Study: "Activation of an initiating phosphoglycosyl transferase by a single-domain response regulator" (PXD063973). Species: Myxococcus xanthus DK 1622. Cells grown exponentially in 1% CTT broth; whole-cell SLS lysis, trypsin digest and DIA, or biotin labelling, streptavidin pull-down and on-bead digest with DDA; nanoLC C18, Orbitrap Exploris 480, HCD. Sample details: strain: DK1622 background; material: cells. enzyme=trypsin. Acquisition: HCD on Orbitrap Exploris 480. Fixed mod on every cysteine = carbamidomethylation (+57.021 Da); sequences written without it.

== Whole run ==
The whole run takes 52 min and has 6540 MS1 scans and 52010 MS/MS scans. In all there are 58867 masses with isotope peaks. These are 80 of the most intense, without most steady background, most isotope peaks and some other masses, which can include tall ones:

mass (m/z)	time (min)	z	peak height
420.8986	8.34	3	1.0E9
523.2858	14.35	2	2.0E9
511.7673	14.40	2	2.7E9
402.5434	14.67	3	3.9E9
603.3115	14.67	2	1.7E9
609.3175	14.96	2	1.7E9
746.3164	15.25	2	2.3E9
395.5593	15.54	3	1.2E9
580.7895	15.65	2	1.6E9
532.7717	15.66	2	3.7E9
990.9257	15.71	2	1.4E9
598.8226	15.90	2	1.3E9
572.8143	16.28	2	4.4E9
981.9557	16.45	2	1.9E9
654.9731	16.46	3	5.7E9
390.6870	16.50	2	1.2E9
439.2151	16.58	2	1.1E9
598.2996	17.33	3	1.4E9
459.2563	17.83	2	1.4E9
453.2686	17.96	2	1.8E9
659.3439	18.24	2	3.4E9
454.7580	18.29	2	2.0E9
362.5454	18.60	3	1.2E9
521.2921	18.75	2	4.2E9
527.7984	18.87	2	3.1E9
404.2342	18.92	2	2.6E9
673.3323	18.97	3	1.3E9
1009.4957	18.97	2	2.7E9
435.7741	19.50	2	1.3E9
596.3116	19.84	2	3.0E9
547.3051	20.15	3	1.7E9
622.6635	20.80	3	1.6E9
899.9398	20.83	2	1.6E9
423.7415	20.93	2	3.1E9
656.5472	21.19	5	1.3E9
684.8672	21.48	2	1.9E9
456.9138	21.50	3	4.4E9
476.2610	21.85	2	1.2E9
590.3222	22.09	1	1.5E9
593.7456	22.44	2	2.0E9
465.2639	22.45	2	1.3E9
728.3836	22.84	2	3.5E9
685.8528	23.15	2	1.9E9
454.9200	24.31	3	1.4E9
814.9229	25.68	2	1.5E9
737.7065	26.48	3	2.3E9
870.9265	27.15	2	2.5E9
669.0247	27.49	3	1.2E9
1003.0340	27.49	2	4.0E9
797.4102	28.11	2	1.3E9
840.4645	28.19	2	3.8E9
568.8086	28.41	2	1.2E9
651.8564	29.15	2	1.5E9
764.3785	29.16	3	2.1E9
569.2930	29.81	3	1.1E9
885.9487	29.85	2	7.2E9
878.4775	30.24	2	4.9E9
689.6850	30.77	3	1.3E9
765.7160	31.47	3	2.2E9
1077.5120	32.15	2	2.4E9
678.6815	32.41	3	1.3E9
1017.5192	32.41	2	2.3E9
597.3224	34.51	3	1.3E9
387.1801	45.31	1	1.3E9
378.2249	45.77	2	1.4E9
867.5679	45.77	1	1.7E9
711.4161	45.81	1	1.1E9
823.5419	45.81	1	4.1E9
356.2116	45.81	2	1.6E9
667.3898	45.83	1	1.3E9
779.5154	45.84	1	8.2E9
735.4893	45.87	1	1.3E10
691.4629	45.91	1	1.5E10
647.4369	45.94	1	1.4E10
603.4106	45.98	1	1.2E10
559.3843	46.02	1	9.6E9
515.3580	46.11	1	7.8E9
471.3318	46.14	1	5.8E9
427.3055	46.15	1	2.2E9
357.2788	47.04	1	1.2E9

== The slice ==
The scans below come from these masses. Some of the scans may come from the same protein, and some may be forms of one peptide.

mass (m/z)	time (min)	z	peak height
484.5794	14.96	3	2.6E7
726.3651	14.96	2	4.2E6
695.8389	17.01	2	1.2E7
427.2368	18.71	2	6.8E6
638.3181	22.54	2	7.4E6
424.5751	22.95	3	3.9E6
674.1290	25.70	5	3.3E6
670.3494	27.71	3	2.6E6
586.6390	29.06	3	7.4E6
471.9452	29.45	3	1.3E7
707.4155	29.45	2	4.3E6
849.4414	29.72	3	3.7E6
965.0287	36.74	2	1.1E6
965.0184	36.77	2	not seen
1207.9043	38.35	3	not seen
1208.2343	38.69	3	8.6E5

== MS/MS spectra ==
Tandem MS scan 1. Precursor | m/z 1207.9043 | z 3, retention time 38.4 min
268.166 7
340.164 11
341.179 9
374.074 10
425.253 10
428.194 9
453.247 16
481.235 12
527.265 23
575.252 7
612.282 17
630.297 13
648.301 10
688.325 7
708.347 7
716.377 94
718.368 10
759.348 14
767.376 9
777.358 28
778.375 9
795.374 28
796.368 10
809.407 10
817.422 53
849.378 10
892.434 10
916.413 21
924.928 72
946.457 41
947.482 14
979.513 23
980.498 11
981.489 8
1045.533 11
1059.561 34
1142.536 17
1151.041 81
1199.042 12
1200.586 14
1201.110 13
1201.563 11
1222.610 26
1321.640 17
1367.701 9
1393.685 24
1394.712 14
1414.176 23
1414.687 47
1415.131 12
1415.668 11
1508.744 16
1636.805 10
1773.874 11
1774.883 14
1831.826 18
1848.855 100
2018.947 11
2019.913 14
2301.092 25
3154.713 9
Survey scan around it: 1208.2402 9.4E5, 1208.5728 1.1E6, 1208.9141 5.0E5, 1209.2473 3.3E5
Top candidate: SLASMSAFPVACVPNAGLPDENGNYLETPEMLAR 90%
Source protein: Methionine synthase (metH, Q1DAW7)
Peak labels: y6 716.377, y7 817.422, y8 946.457, y9 1059.561, y10 1222.610, y12 1393.685, y16 1848.855, y16(2+) 924.928, y18 2018.947, y21 2301.092, y21(2+) 1151.041, y22(2+) 1200.586, y26(2+) 1414.176, b7 648.301, b8 795.374, b9 892.434, b13 1321.640, b18 1773.874, y12-H2O(2+) 688.325, y16-NH3 1831.826, y16-NH3(2+) 916.413, y21-NH3(2+) 1142.536, b4-H2O 341.179, b7-H2O 630.297, b8-H2O 777.358, a8 767.376, internal PVA 268.166, internal PNAG 340.164, internal PNAGL 453.247, internal PVACV 527.265, y26(2+) 13C 1414.687, b18 13C 1774.883

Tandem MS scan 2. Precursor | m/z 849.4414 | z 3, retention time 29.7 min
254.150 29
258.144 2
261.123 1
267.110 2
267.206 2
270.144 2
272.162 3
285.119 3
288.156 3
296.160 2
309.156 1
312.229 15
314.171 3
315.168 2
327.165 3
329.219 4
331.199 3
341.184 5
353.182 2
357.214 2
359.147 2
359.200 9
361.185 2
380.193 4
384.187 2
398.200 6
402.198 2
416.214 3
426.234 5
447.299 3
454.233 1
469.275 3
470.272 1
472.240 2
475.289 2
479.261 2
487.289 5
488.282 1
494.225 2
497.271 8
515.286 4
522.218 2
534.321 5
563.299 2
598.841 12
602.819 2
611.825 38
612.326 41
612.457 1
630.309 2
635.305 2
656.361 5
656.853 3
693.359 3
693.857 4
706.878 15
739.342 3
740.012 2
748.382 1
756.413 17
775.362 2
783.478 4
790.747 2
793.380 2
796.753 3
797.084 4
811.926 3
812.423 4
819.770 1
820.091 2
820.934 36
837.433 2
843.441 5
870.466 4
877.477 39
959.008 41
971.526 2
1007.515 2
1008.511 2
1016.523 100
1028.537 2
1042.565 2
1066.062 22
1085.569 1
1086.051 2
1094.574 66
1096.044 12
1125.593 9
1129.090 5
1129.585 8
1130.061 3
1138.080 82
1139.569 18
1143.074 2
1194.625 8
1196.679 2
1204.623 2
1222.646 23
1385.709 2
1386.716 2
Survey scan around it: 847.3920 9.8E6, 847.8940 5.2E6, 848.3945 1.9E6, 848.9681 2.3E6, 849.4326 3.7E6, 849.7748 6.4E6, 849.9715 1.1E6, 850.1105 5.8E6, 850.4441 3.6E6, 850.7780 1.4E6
Top candidate: ASLSGVDYLEVTDEQRPLIVGER 99%
Source protein: Methionine synthase (metH, Q1DAW7)
Peak labels: y3 361.185, y7 783.478, y9(2+) 534.321, y10 1196.679, y10(2+) 598.841, y11(2+) 656.361, y12(2+) 706.878, y13(2+) 756.413, y14(2+) 820.934, y15(2+) 877.477, y16(2+) 959.008, y17(2+) 1016.523, y18(2+) 1066.062, y19(2+) 1094.574, y20(2+) 1138.080, y21(2+) 1194.625, y21(3+) 796.753, b3 272.162, b4 359.200, b5 416.214, b6 515.286, b7 630.309, b8 793.380, y14-H2O(2+) 811.926, y14-NH3(2+) 812.423, y17-H2O(2+) 1007.515, y19-H2O(2+) 1085.569, y19-NH3(2+) 1086.051, y20-H2O(2+) 1129.090, y20-NH3(2+) 1129.585, b3-H2O 254.150, b4-H2O 341.184, b5-H2O 398.200, b6-H2O 497.271, b8-H2O 775.362, a4 331.199, a6 487.289, p-H2O(3+) 843.441, internal LSG 258.144, internal SLS-H2O 270.144, internal SLS 288.156, internal LSGV 357.214, y21(3+) 13C 797.084

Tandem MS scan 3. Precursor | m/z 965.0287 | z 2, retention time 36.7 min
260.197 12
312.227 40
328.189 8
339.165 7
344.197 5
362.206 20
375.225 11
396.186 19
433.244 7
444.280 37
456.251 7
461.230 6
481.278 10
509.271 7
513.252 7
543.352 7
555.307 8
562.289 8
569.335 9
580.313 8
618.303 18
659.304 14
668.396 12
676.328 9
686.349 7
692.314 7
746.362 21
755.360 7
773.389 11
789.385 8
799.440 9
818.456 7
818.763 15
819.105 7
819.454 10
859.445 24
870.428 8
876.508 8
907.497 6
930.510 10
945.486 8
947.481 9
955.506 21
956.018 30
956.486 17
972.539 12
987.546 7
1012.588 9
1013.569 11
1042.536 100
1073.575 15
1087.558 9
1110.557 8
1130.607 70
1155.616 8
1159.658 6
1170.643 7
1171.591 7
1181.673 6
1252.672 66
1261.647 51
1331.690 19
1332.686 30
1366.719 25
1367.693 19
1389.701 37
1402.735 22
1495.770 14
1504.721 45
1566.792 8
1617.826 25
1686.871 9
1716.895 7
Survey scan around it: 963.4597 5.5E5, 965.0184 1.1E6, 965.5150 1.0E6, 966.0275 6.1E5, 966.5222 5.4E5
Top candidate: VLVLDGAMGTLLQNEDLK 90%
Source protein: Methionine synthase (metH, Q1DAW7)
Peak labels: y2 260.197, y3 375.225, y5 618.303, y6 746.362, y7 859.445, y8 972.539, y9 1073.575, y10 1130.607, y11 1261.647, y12 1332.686, y13 1389.701, y14 1504.721, y15 1617.826, y16 1716.895, b3 312.227, b7 668.396, b8 799.440, y8-NH3 955.506, y13-H2O(2+) 686.349, p-H2O(2+) 956.018, internal VLD 328.189

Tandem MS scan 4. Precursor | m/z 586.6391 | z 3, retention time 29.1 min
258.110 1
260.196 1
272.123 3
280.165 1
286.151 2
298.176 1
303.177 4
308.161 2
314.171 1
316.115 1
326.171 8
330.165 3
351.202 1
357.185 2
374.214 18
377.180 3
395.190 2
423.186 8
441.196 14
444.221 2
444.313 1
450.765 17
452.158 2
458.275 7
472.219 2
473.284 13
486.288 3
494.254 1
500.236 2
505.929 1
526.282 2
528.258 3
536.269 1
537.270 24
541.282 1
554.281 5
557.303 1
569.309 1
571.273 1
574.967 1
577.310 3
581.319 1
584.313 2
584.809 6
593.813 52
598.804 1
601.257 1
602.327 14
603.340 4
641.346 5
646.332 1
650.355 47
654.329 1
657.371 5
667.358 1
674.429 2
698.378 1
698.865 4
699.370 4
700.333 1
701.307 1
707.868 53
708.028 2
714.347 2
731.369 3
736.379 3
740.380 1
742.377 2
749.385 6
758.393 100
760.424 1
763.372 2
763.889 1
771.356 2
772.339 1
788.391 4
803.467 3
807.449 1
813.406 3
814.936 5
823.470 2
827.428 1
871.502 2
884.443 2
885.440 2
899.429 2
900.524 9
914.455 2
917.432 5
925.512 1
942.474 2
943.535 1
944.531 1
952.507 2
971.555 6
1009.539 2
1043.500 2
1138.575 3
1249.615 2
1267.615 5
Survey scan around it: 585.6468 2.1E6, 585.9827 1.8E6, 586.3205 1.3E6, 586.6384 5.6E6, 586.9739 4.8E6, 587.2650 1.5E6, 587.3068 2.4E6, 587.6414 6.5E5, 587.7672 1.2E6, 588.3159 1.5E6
Top candidate: ELTDLLREGEEVAQR 99%
Source protein: Uncharacterized protein (MXAN_3740, Q1D5Z9)
Peak labels: y2 303.177, y3 374.214, y4 473.284, y5 602.327, y6 731.369, y7 788.391, y8 917.432, y9(2+) 537.270, y10(2+) 593.813, y11(2+) 650.355, y12(2+) 707.868, y13(2+) 758.393, y13(3+) 505.929, y14(2+) 814.936, y2-NH3 286.151, y3-NH3 357.185, y5-H2O 584.313, y6-NH3 714.347, y7-NH3 771.356, y8-H2O 899.429, y10-H2O(2+) 584.809, y11-H2O(2+) 641.346, y12-H2O(2+) 698.865, y13-H2O(2+) 749.385, b3-H2O 326.171, b4-H2O 441.196, b5-H2O 554.281, b7-H2O 823.470, b8-H2O 952.507, b9-H2O 1009.539, b10-H2O 1138.575, b11-H2O 1267.615, internal EGE 316.115, internal LTD 330.165, internal REGE 472.219, y12-H2O(2+) 13C 699.370

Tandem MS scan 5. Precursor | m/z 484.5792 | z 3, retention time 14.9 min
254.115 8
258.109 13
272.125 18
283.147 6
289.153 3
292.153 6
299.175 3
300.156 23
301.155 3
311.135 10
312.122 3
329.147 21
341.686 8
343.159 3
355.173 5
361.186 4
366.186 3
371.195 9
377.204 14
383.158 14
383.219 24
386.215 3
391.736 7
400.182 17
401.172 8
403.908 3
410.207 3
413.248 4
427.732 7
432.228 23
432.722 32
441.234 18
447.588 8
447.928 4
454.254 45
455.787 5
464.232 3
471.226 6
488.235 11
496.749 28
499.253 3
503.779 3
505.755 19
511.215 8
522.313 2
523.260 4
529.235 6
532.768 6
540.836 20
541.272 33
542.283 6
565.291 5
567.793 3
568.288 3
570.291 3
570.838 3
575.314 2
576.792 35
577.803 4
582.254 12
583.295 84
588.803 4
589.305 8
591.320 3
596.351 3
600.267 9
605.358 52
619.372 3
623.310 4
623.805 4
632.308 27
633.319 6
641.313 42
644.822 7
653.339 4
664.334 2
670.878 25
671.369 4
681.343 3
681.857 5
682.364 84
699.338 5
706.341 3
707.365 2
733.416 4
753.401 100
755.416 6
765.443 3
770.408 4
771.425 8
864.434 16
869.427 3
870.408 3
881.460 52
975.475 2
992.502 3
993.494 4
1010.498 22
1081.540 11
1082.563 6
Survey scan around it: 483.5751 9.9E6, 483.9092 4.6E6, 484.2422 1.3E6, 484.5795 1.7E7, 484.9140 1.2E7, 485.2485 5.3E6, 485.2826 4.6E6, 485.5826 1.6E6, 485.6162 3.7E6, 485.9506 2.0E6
Top candidate: AVEAAEQAVEAHAR 99%
Source protein: Uncharacterized protein (MXAN_3740, Q1D5Z9)
Peak labels: y3 383.219, y4 454.254, y5 583.295, y5(2+) 292.153, y6 682.364, y6(2+) 341.686, y7 753.401, y7(2+) 377.204, y8 881.460, y8(2+) 441.234, y9 1010.498, y9(2+) 505.755, y10 1081.540, y10(2+) 541.272, y11(2+) 576.792, y12(2+) 641.313, b3 300.156, b4 371.195, b7 699.338, y3-NH3 366.186, y5-H2O 565.291, y5-H2O(2+) 283.147, y8-NH3 864.434, y8-H2O(2+) 432.228, y8-NH3(2+) 432.722, y9-H2O(2+) 496.749, y12-H2O(2+) 632.308, internal EAA-H2O 254.115, internal EQ 258.109, internal EAA 272.125, internal AEQ-H2O 311.135, internal AEQ 329.147, internal AAEQ 400.182

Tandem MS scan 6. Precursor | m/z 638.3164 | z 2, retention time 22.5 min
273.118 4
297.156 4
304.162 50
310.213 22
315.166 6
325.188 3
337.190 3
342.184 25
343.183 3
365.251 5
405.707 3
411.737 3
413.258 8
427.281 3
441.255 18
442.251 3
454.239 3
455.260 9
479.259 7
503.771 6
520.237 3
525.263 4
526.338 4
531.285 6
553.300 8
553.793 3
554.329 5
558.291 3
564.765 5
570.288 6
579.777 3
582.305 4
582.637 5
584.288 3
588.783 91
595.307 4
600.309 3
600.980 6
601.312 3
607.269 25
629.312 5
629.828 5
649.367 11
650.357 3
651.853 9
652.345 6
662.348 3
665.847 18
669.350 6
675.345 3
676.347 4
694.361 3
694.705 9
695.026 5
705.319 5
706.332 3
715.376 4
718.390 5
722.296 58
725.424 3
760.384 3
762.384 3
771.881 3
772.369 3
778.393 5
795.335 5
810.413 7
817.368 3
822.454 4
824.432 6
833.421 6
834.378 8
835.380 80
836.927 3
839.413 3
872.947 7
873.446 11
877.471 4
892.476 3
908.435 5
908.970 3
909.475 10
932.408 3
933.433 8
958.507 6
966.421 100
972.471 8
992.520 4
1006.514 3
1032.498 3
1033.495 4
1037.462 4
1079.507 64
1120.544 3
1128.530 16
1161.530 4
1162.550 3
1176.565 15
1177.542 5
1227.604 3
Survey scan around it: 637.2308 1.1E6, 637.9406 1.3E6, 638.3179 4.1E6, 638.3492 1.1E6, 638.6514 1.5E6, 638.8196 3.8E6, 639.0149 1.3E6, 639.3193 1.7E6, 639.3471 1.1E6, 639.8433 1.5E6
Top candidate: VPLMIDSTDER 99%
Source protein: Methionine synthase (metH, Q1DAW7)
Peak labels: y2 304.162, y4 520.237, y5 607.269, y6 722.296, y7 835.380, y8 966.421, y9 1079.507, y10 1176.565, y10(2+) 588.783, b3 310.213, b4 441.255, b9 972.471, y7-H2O 817.368, y10-H2O(2+) 579.777, a4 413.258, p-H2O(2+) 629.312, internal PLM 342.184

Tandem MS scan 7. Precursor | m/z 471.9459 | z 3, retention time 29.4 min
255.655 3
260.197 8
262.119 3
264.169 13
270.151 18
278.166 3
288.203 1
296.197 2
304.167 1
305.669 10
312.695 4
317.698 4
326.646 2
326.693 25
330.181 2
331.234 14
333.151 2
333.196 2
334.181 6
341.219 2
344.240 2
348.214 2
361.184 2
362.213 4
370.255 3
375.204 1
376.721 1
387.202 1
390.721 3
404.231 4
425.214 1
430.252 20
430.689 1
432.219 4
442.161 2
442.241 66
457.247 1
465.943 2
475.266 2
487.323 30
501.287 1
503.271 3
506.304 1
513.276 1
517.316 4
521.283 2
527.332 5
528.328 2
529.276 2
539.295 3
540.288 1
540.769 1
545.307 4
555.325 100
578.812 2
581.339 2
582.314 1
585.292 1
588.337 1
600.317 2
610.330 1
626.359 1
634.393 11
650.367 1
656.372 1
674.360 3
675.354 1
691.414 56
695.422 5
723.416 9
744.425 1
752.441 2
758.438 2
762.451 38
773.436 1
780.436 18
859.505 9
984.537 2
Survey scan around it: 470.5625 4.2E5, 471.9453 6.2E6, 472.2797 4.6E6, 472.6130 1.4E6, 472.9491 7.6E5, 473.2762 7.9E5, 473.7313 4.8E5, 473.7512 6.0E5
Top candidate: GRLDLPAGFGVALK 99%
Source protein: Uncharacterized protein (MXAN_3740, Q1D5Z9)
Peak labels: y2 260.197, y3 331.234, y5 487.323, y6 634.393, y6(2+) 317.698, y7 691.414, y8 762.451, y9 859.505, y9(2+) 430.252, b4 442.241, b5 555.325, b5(2+) 278.166, b6(2+) 326.693, b7 723.416, b7(2+) 362.213, b8 780.436, b8(2+) 390.721, b4-NH3 425.214, a5 527.332, a7 695.422, a8 752.441, p-H2O(3+) 465.943, internal GFG 262.119, internal FGV 304.167, internal GVAL 341.219, internal GFGV 361.184, internal FGVA 375.204, internal PAGFGV 529.276

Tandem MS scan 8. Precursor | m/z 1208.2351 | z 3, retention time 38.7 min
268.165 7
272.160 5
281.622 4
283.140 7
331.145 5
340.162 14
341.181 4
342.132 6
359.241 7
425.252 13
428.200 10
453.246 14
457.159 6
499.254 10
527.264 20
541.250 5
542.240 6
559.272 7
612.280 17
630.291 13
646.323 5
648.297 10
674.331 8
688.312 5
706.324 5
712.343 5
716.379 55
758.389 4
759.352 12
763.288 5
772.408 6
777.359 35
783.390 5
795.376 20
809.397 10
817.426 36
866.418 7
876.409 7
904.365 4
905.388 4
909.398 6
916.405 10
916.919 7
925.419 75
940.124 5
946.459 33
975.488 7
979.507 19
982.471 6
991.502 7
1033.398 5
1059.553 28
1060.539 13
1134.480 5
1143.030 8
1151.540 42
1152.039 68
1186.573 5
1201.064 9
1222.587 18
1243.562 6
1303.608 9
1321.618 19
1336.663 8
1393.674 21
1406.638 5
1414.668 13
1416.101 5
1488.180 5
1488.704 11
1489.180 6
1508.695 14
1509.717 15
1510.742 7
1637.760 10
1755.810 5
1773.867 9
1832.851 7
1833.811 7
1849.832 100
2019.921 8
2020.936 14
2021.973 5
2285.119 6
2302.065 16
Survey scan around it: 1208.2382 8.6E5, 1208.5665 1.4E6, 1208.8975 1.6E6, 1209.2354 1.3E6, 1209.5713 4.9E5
Against scan 1, the neutral mass is about 0.99 Da heavier. Shared peaks include that scan's b8, b13, b18, y6, y7, y8, y9 and y12. Shifted by that mass, divided by the ion's charge: that scan's y16 to 1849.832, y16(2+) to 925.419, y18 to 2019.921, y21 to 2302.065, y21(2+) to 1151.540.
Top candidate: SLASMSAFPVACVPNAGLPDEN[+0.9840]GNYLETPEMLAR 99%
Source protein: Methionine synthase (metH, Q1DAW7)
Peak labels: y3 359.241, y6 716.379, y7 817.426, y8 946.459, y9 1059.553, y11 1336.663, y12 1393.674, y13 1508.695, y14 1637.760, y16 1849.832, y16(2+) 925.419, y18 2019.921, y21 2302.065, y21(2+) 1151.540, y22(2+) 1201.064, y26(2+) 1414.668, y27(2+) 1488.180, b3 272.160, b7 648.297, b8 795.376, b10 991.502, b13 1321.618, b18 1773.867, y16-H2O(2+) 916.405, y16-NH3(2+) 916.919, y21-NH3(2+) 1143.030, b4-H2O 341.181, b7-H2O 630.291, b8-H2O 777.359, b13-H2O 1303.608, internal PVA 268.165, internal PNA 283.140, internal VAC 331.145, internal PNAG 340.162, internal PDE 342.132, internal PVAC 428.200, internal PNAGL 453.246, internal PDEN[+0.9840] 457.159, internal PVACV 527.264, y21(2+) 13C 1152.039, y18 13C 2020.936

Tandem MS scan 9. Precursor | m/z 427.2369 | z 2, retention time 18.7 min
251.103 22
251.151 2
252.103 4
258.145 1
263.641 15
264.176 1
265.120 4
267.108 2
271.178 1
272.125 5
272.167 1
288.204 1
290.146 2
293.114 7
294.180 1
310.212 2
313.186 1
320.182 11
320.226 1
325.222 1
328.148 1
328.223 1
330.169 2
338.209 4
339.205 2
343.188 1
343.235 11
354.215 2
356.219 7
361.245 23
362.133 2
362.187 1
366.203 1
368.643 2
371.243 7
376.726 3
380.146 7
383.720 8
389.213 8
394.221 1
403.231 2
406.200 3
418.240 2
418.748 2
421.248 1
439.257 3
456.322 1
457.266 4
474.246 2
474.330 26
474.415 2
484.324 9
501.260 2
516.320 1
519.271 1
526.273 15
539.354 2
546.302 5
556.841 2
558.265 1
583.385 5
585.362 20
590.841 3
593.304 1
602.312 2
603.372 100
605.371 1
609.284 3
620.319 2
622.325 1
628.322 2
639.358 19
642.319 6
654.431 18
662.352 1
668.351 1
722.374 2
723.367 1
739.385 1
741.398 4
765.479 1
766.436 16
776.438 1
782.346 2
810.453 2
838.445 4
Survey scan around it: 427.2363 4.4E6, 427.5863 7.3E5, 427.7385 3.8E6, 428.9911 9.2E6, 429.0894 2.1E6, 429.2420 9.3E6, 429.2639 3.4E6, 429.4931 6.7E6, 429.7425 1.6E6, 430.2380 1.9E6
Top candidate: SYELLTK 98%
Source protein: Methionine synthase (metH, Q1DAW7)
Peak labels: y3 361.245, y4 474.330, y5 603.372, y6 766.436, y6(2+) 383.720, b2 251.103, b3 380.146, y3-H2O 343.235, y4-H2O 456.322, y5-H2O 585.362, b3-H2O 362.133, internal YE-CO 265.120, internal YE 293.114, internal LLT-H2O 310.212, internal LLT 328.223, internal ELL-H2O 338.209, internal ELL 356.219, internal YEL 406.200, internal ELLT 457.266
Likely co-fragmented peptide: AEAVLPVR, charge 2, m/z 427.76; its peaks: b3 272.125, y3 371.243, y4 484.324, y6 654.431

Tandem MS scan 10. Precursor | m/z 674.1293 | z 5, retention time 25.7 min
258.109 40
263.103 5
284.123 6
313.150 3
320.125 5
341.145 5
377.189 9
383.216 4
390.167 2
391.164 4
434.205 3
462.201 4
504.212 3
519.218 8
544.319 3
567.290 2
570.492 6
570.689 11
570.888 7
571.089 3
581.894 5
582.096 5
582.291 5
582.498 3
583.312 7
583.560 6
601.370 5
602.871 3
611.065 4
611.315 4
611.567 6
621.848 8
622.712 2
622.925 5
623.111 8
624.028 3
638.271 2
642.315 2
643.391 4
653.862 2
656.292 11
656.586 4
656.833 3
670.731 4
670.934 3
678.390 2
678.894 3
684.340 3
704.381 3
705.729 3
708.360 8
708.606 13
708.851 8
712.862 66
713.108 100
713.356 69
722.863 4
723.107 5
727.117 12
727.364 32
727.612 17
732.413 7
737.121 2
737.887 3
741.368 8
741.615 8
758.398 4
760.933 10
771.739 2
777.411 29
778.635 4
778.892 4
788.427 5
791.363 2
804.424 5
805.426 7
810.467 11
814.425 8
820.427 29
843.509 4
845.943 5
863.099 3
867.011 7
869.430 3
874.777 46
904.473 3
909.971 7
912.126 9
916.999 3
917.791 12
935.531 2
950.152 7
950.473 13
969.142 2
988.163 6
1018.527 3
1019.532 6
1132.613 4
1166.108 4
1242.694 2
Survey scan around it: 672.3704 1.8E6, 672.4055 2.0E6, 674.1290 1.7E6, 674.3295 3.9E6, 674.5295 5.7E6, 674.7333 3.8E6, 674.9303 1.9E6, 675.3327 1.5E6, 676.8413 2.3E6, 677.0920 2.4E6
Top candidate: AADFGGPEYEGCNEHLVLTRPELVESIHAR 99%
Source protein: Methionine synthase (metH, Q1DAW7)
Peak labels: y3 383.216, y11(2+) 653.862, y12(2+) 704.381, y13(2+) 760.933, y14(2+) 810.467, y15(2+) 867.011, y16(2+) 935.531, y16(3+) 624.028, y19(3+) 758.398, y20(3+) 777.411, y21(3+) 820.427, y22(3+) 874.777, y23(3+) 917.791, y24(3+) 950.152, y25(3+) 969.142, y26(3+) 988.163, y27(5+) 622.712, b3 258.109, b5 462.201, b6 519.218, y10-H2O 1132.613, a5 434.205, p-NH3(5+) 670.731, internal GPE 284.123, internal DFG 320.125, internal GGPE 341.145, internal PEY 390.167, internal ADFG 391.164, p-NH3(5+) 13C 670.934

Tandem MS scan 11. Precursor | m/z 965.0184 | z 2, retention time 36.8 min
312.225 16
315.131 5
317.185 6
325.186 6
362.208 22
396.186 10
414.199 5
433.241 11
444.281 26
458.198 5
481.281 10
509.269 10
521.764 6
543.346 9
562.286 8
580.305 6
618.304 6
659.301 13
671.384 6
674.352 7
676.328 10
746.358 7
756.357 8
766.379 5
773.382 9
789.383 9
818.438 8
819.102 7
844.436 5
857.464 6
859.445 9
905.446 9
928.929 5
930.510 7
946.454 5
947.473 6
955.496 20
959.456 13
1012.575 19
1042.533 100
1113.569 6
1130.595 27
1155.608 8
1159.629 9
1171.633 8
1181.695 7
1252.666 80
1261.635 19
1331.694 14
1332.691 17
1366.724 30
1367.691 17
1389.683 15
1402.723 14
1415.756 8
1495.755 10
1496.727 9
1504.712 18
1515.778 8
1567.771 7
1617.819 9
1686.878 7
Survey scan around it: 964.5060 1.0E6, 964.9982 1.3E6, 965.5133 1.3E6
Same precursor as scan 3 and at about the same time. Shared peaks include that scan's y6, y7, y10, y11, y12, y13, y14 and y15.
Top candidate: VLVLDGAMGTLLQNEDLK 99%
Source protein: Methionine synthase (metH, Q1DAW7)
Peak labels: y5 618.304, y6 746.358, y7 859.445, y10 1130.595, y11 1261.635, y12 1332.691, y13 1389.683, y14 1504.712, y15 1617.819, b3 312.225, y8-NH3 955.496, y10-NH3 1113.569

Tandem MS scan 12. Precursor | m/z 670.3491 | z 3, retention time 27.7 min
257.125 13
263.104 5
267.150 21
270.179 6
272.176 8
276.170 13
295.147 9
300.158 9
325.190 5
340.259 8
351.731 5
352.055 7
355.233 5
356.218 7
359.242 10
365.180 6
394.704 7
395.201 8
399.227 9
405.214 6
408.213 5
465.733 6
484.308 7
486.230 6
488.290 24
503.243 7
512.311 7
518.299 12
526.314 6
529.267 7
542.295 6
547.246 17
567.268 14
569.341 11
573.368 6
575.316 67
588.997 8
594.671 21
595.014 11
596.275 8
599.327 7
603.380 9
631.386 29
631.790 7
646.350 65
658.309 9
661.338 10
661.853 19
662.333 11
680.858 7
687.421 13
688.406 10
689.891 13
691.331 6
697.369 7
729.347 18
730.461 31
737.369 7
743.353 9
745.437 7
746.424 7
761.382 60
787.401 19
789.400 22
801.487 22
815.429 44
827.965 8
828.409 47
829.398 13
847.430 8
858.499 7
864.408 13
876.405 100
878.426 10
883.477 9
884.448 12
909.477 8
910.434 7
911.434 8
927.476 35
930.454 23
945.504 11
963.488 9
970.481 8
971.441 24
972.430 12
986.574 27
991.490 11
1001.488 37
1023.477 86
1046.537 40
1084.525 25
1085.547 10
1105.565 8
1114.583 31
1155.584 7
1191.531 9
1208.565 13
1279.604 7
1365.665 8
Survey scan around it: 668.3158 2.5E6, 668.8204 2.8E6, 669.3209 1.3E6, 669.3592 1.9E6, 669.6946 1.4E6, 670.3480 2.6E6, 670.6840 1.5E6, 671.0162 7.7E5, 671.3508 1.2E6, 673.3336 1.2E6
Top candidate: FKELIVAGQFDDASEIAR 99%
Source protein: Methionine synthase (metH, Q1DAW7)
Peak labels: y3 359.242, y4 488.290, y5 575.316, y6 646.350, y7 761.382, y8 876.405, y9 1023.477, y11 1208.565, y12 1279.604, b2 276.170, b3 405.214, b4 518.299, b5 631.386, b6 730.461, b7 801.487, b8 858.499, b9 986.574, y9-H2O(2+) 503.243, y10-H2O(2+) 567.268, y11-NH3 1191.531, y11-NH3(2+) 596.275, y12-NH3(2+) 631.790, y14-H2O(2+) 737.369, internal AGQ 257.125, internal ELI 356.218

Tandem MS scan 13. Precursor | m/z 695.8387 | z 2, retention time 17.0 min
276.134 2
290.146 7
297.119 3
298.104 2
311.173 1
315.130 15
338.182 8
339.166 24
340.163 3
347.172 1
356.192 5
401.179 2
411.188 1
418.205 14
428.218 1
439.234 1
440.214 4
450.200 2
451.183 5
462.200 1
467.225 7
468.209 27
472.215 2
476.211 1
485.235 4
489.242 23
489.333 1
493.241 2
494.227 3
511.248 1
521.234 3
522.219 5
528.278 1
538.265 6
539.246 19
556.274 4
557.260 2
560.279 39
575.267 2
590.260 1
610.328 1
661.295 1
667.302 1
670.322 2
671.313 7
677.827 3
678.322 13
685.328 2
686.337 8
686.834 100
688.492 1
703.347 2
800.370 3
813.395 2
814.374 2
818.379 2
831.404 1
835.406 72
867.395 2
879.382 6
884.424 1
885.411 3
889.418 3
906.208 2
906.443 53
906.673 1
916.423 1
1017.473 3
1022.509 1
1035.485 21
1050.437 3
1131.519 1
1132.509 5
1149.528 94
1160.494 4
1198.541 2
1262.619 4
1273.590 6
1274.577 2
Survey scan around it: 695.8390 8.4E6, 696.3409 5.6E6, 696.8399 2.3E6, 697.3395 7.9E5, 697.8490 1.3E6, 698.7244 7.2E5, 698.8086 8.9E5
Top candidate: QINEAFQAAQDR 99%
Source protein: Uncharacterized protein (MXAN_3740, Q1D5Z9)
Peak labels: y2 290.146, y3 418.205, y4 489.242, y5 560.279, y7 835.406, y8 906.443, y9 1035.485, y10 1149.528, y10(2+) 575.267, y11 1262.619, b3 356.192, b4 485.235, b5 556.274, b6 703.347, b7 831.404, y3-NH3 401.179, y4-NH3 472.215, y6-H2O 670.322, y6-NH3 671.313, y7-NH3 818.379, y8-NH3 889.418, y9-H2O 1017.473, y10-H2O 1131.519, y10-NH3 1132.509, b3-H2O 338.182, b3-NH3 339.166, b4-H2O 467.225, b4-NH3 468.209, b5-H2O 538.265, b5-NH3 539.246, b6-H2O 685.328, b7-H2O 813.395, b7-NH3 814.374, b8-H2O 884.424, b8-NH3 885.411, b11-H2O 1198.541, a5 528.278, p-H2O(2+) 686.834, internal FQ 276.134, internal NEA-H2O 297.119, internal NEA 315.130, internal AFQ 347.172, internal NEAF 462.200, internal EAFQ 476.211

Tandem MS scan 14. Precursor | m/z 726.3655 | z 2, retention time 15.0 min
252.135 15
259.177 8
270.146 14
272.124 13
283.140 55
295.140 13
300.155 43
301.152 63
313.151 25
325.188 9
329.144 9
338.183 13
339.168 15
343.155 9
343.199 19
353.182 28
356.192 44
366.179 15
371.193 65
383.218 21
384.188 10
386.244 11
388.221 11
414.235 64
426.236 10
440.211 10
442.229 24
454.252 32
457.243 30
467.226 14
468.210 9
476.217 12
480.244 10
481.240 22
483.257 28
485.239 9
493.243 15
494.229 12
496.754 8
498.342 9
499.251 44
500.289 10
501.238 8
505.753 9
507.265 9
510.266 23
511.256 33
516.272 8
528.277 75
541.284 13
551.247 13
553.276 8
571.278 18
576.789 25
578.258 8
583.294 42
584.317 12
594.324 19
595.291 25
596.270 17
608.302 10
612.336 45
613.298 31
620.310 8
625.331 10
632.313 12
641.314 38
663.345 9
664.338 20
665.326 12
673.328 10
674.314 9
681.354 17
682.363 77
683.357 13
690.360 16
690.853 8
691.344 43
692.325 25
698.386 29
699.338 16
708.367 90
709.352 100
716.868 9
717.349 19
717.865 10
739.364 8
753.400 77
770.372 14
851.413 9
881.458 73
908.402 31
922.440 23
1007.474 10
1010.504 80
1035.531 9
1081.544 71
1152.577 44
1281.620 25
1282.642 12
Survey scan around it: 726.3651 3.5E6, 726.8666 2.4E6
Same neutral mass as scan 5, in a different charge state and at about the same time. The peaks in common include that scan's y6, y7, y8, y9, y9(2+), y10, y11(2+) and y12(2+).
Top candidate: AVEAAEQAVEAHAR 99%
Source protein: Uncharacterized protein (MXAN_3740, Q1D5Z9)
Peak labels: y3 383.218, y4 454.252, y5 583.294, y6 682.363, y7 753.400, y8 881.458, y9 1010.504, y9(2+) 505.753, y10 1081.544, y11 1152.577, y11(2+) 576.789, y12 1281.620, y12(2+) 641.314, y13(2+) 690.853, b3 300.155, b4 371.193, b5 442.229, b6 571.278, b7 699.338, b8 770.372, y9-H2O(2+) 496.754, y12-H2O(2+) 632.313, b4-H2O 353.182, a4 343.199, a5 414.235, internal EAA 272.124, internal AEQ 329.144

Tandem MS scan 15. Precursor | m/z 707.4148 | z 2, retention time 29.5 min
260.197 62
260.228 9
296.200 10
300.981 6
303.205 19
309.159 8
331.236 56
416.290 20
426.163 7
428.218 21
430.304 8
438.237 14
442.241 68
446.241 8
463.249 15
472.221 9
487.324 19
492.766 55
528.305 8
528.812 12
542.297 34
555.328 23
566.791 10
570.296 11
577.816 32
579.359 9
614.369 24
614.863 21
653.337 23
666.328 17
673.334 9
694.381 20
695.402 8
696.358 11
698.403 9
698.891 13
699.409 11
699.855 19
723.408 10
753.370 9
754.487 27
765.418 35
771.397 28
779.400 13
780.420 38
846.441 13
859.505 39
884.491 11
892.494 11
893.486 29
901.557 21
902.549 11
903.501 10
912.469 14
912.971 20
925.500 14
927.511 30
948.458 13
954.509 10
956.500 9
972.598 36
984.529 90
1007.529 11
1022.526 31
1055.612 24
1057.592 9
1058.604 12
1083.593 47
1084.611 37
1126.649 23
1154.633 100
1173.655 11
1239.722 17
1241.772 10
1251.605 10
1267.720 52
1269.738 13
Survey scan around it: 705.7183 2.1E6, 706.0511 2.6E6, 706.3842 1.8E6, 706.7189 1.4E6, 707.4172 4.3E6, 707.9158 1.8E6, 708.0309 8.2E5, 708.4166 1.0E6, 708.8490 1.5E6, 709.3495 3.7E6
Same neutral mass as scan 7, at another charge and at about the same time. Shared peaks include scan 7's b4, b5, b7, y2, y3, y5 and y9.
Top candidate: GRLDLPAGFGVALK 99%
Source protein: Uncharacterized protein (MXAN_3740, Q1D5Z9)
Peak labels: y2 260.197, y3 331.236, y4 430.304, y5 487.324, y9 859.505, y10 972.598, b4 442.241, b5 555.328, b7 723.408, b9 927.511, b10 984.529, b10(2+) 492.766, b11 1083.593, b11(2+) 542.297, b12 1154.633, b12(2+) 577.816, b13 1267.720, a13 1239.722, p-H2O(2+) 698.403, p-NH3(2+) 698.891

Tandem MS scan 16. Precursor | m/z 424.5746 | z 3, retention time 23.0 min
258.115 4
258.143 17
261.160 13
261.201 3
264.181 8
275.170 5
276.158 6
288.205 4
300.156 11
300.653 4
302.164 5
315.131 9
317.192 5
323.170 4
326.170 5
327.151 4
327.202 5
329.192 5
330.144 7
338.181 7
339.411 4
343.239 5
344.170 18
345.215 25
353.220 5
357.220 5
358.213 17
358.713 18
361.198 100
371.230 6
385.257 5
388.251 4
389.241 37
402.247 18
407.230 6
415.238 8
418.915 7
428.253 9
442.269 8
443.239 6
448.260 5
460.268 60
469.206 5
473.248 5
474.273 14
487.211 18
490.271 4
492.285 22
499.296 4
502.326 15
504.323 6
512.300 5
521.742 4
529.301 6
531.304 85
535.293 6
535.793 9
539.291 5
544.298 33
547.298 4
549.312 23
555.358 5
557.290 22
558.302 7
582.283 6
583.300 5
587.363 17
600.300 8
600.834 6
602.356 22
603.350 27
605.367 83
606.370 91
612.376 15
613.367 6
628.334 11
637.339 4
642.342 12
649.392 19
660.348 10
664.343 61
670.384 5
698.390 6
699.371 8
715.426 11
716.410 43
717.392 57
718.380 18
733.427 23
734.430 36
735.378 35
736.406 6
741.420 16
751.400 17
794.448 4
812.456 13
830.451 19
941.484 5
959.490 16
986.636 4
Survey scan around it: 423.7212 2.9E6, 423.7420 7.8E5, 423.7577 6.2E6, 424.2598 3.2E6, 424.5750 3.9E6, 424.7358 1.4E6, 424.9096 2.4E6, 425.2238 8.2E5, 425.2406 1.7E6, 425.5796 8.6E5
Top candidate: ALKELGEAVWR 99%
Source protein: Uncharacterized protein (MXAN_3740, Q1D5Z9)
Peak labels: y2 361.198, y3 460.268, y4 531.304, y5 660.348, y7 830.451, y8 959.490, y9(2+) 544.298, y10(2+) 600.834, b4 442.269, b5 555.358, b6 612.376, b7 741.420, b8 812.456, b10(2+) 549.312, y2-NH3 344.170, y3-NH3 443.239, y5-H2O 642.342, y6-H2O 699.371, y8-H2O 941.484, y9-H2O(2+) 535.293, y9-NH3(2+) 535.793, b8-H2O 794.448, internal ELG 300.156, internal LKE-H2O 353.220, internal LKE 371.230, internal KELG 428.253

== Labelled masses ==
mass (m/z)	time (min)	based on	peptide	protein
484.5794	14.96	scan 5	AVEAAEQAVEAHAR	Uncharacterized protein (Q1D5Z9)
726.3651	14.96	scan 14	AVEAAEQAVEAHAR	Uncharacterized protein (Q1D5Z9)
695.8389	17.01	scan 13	QINEAFQAAQDR	Uncharacterized protein (Q1D5Z9)
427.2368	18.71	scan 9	SYELLTK	metH
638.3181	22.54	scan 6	VPLMIDSTDER	metH
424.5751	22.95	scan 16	ALKELGEAVWR	Uncharacterized protein (Q1D5Z9)
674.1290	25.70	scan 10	AADFGGPEYEGCNEHLVLTRPELVESIHAR	metH
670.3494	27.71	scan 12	FKELIVAGQFDDASEIAR	metH
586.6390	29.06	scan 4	ELTDLLREGEEVAQR	Uncharacterized protein (Q1D5Z9)
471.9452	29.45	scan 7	GRLDLPAGFGVALK	Uncharacterized protein (Q1D5Z9)
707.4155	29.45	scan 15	GRLDLPAGFGVALK	Uncharacterized protein (Q1D5Z9)
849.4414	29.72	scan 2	ASLSGVDYLEVTDEQRPLIVGER	metH
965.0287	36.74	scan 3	VLVLDGAMGTLLQNEDLK	metH
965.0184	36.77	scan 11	VLVLDGAMGTLLQNEDLK	metH
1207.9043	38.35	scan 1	SLASMSAFPVACVPNAGLPDENGNYLETPEMLAR	metH
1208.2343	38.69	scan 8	SLASMSAFPVACVPNAGLPDEN[+0.9840]GNYLETPEMLAR	metH

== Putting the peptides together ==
- Scans 1, 2, 3, 6, 8, 9, 10, 11 and 12: 7 peptides of Methionine synthase (metH, Q1DAW7). These scans cover residues 12-59, 239-272, 318-340, 349-366, 404-414 and 479-485 of its 1152 residues.
- Scans 4, 5, 7, 13, 14, 15 and 16: 5 peptides of Uncharacterized protein (MXAN_3740, Q1D5Z9). These scans cover residues 33-44, 75-85 and 90-132 of its 153 residues.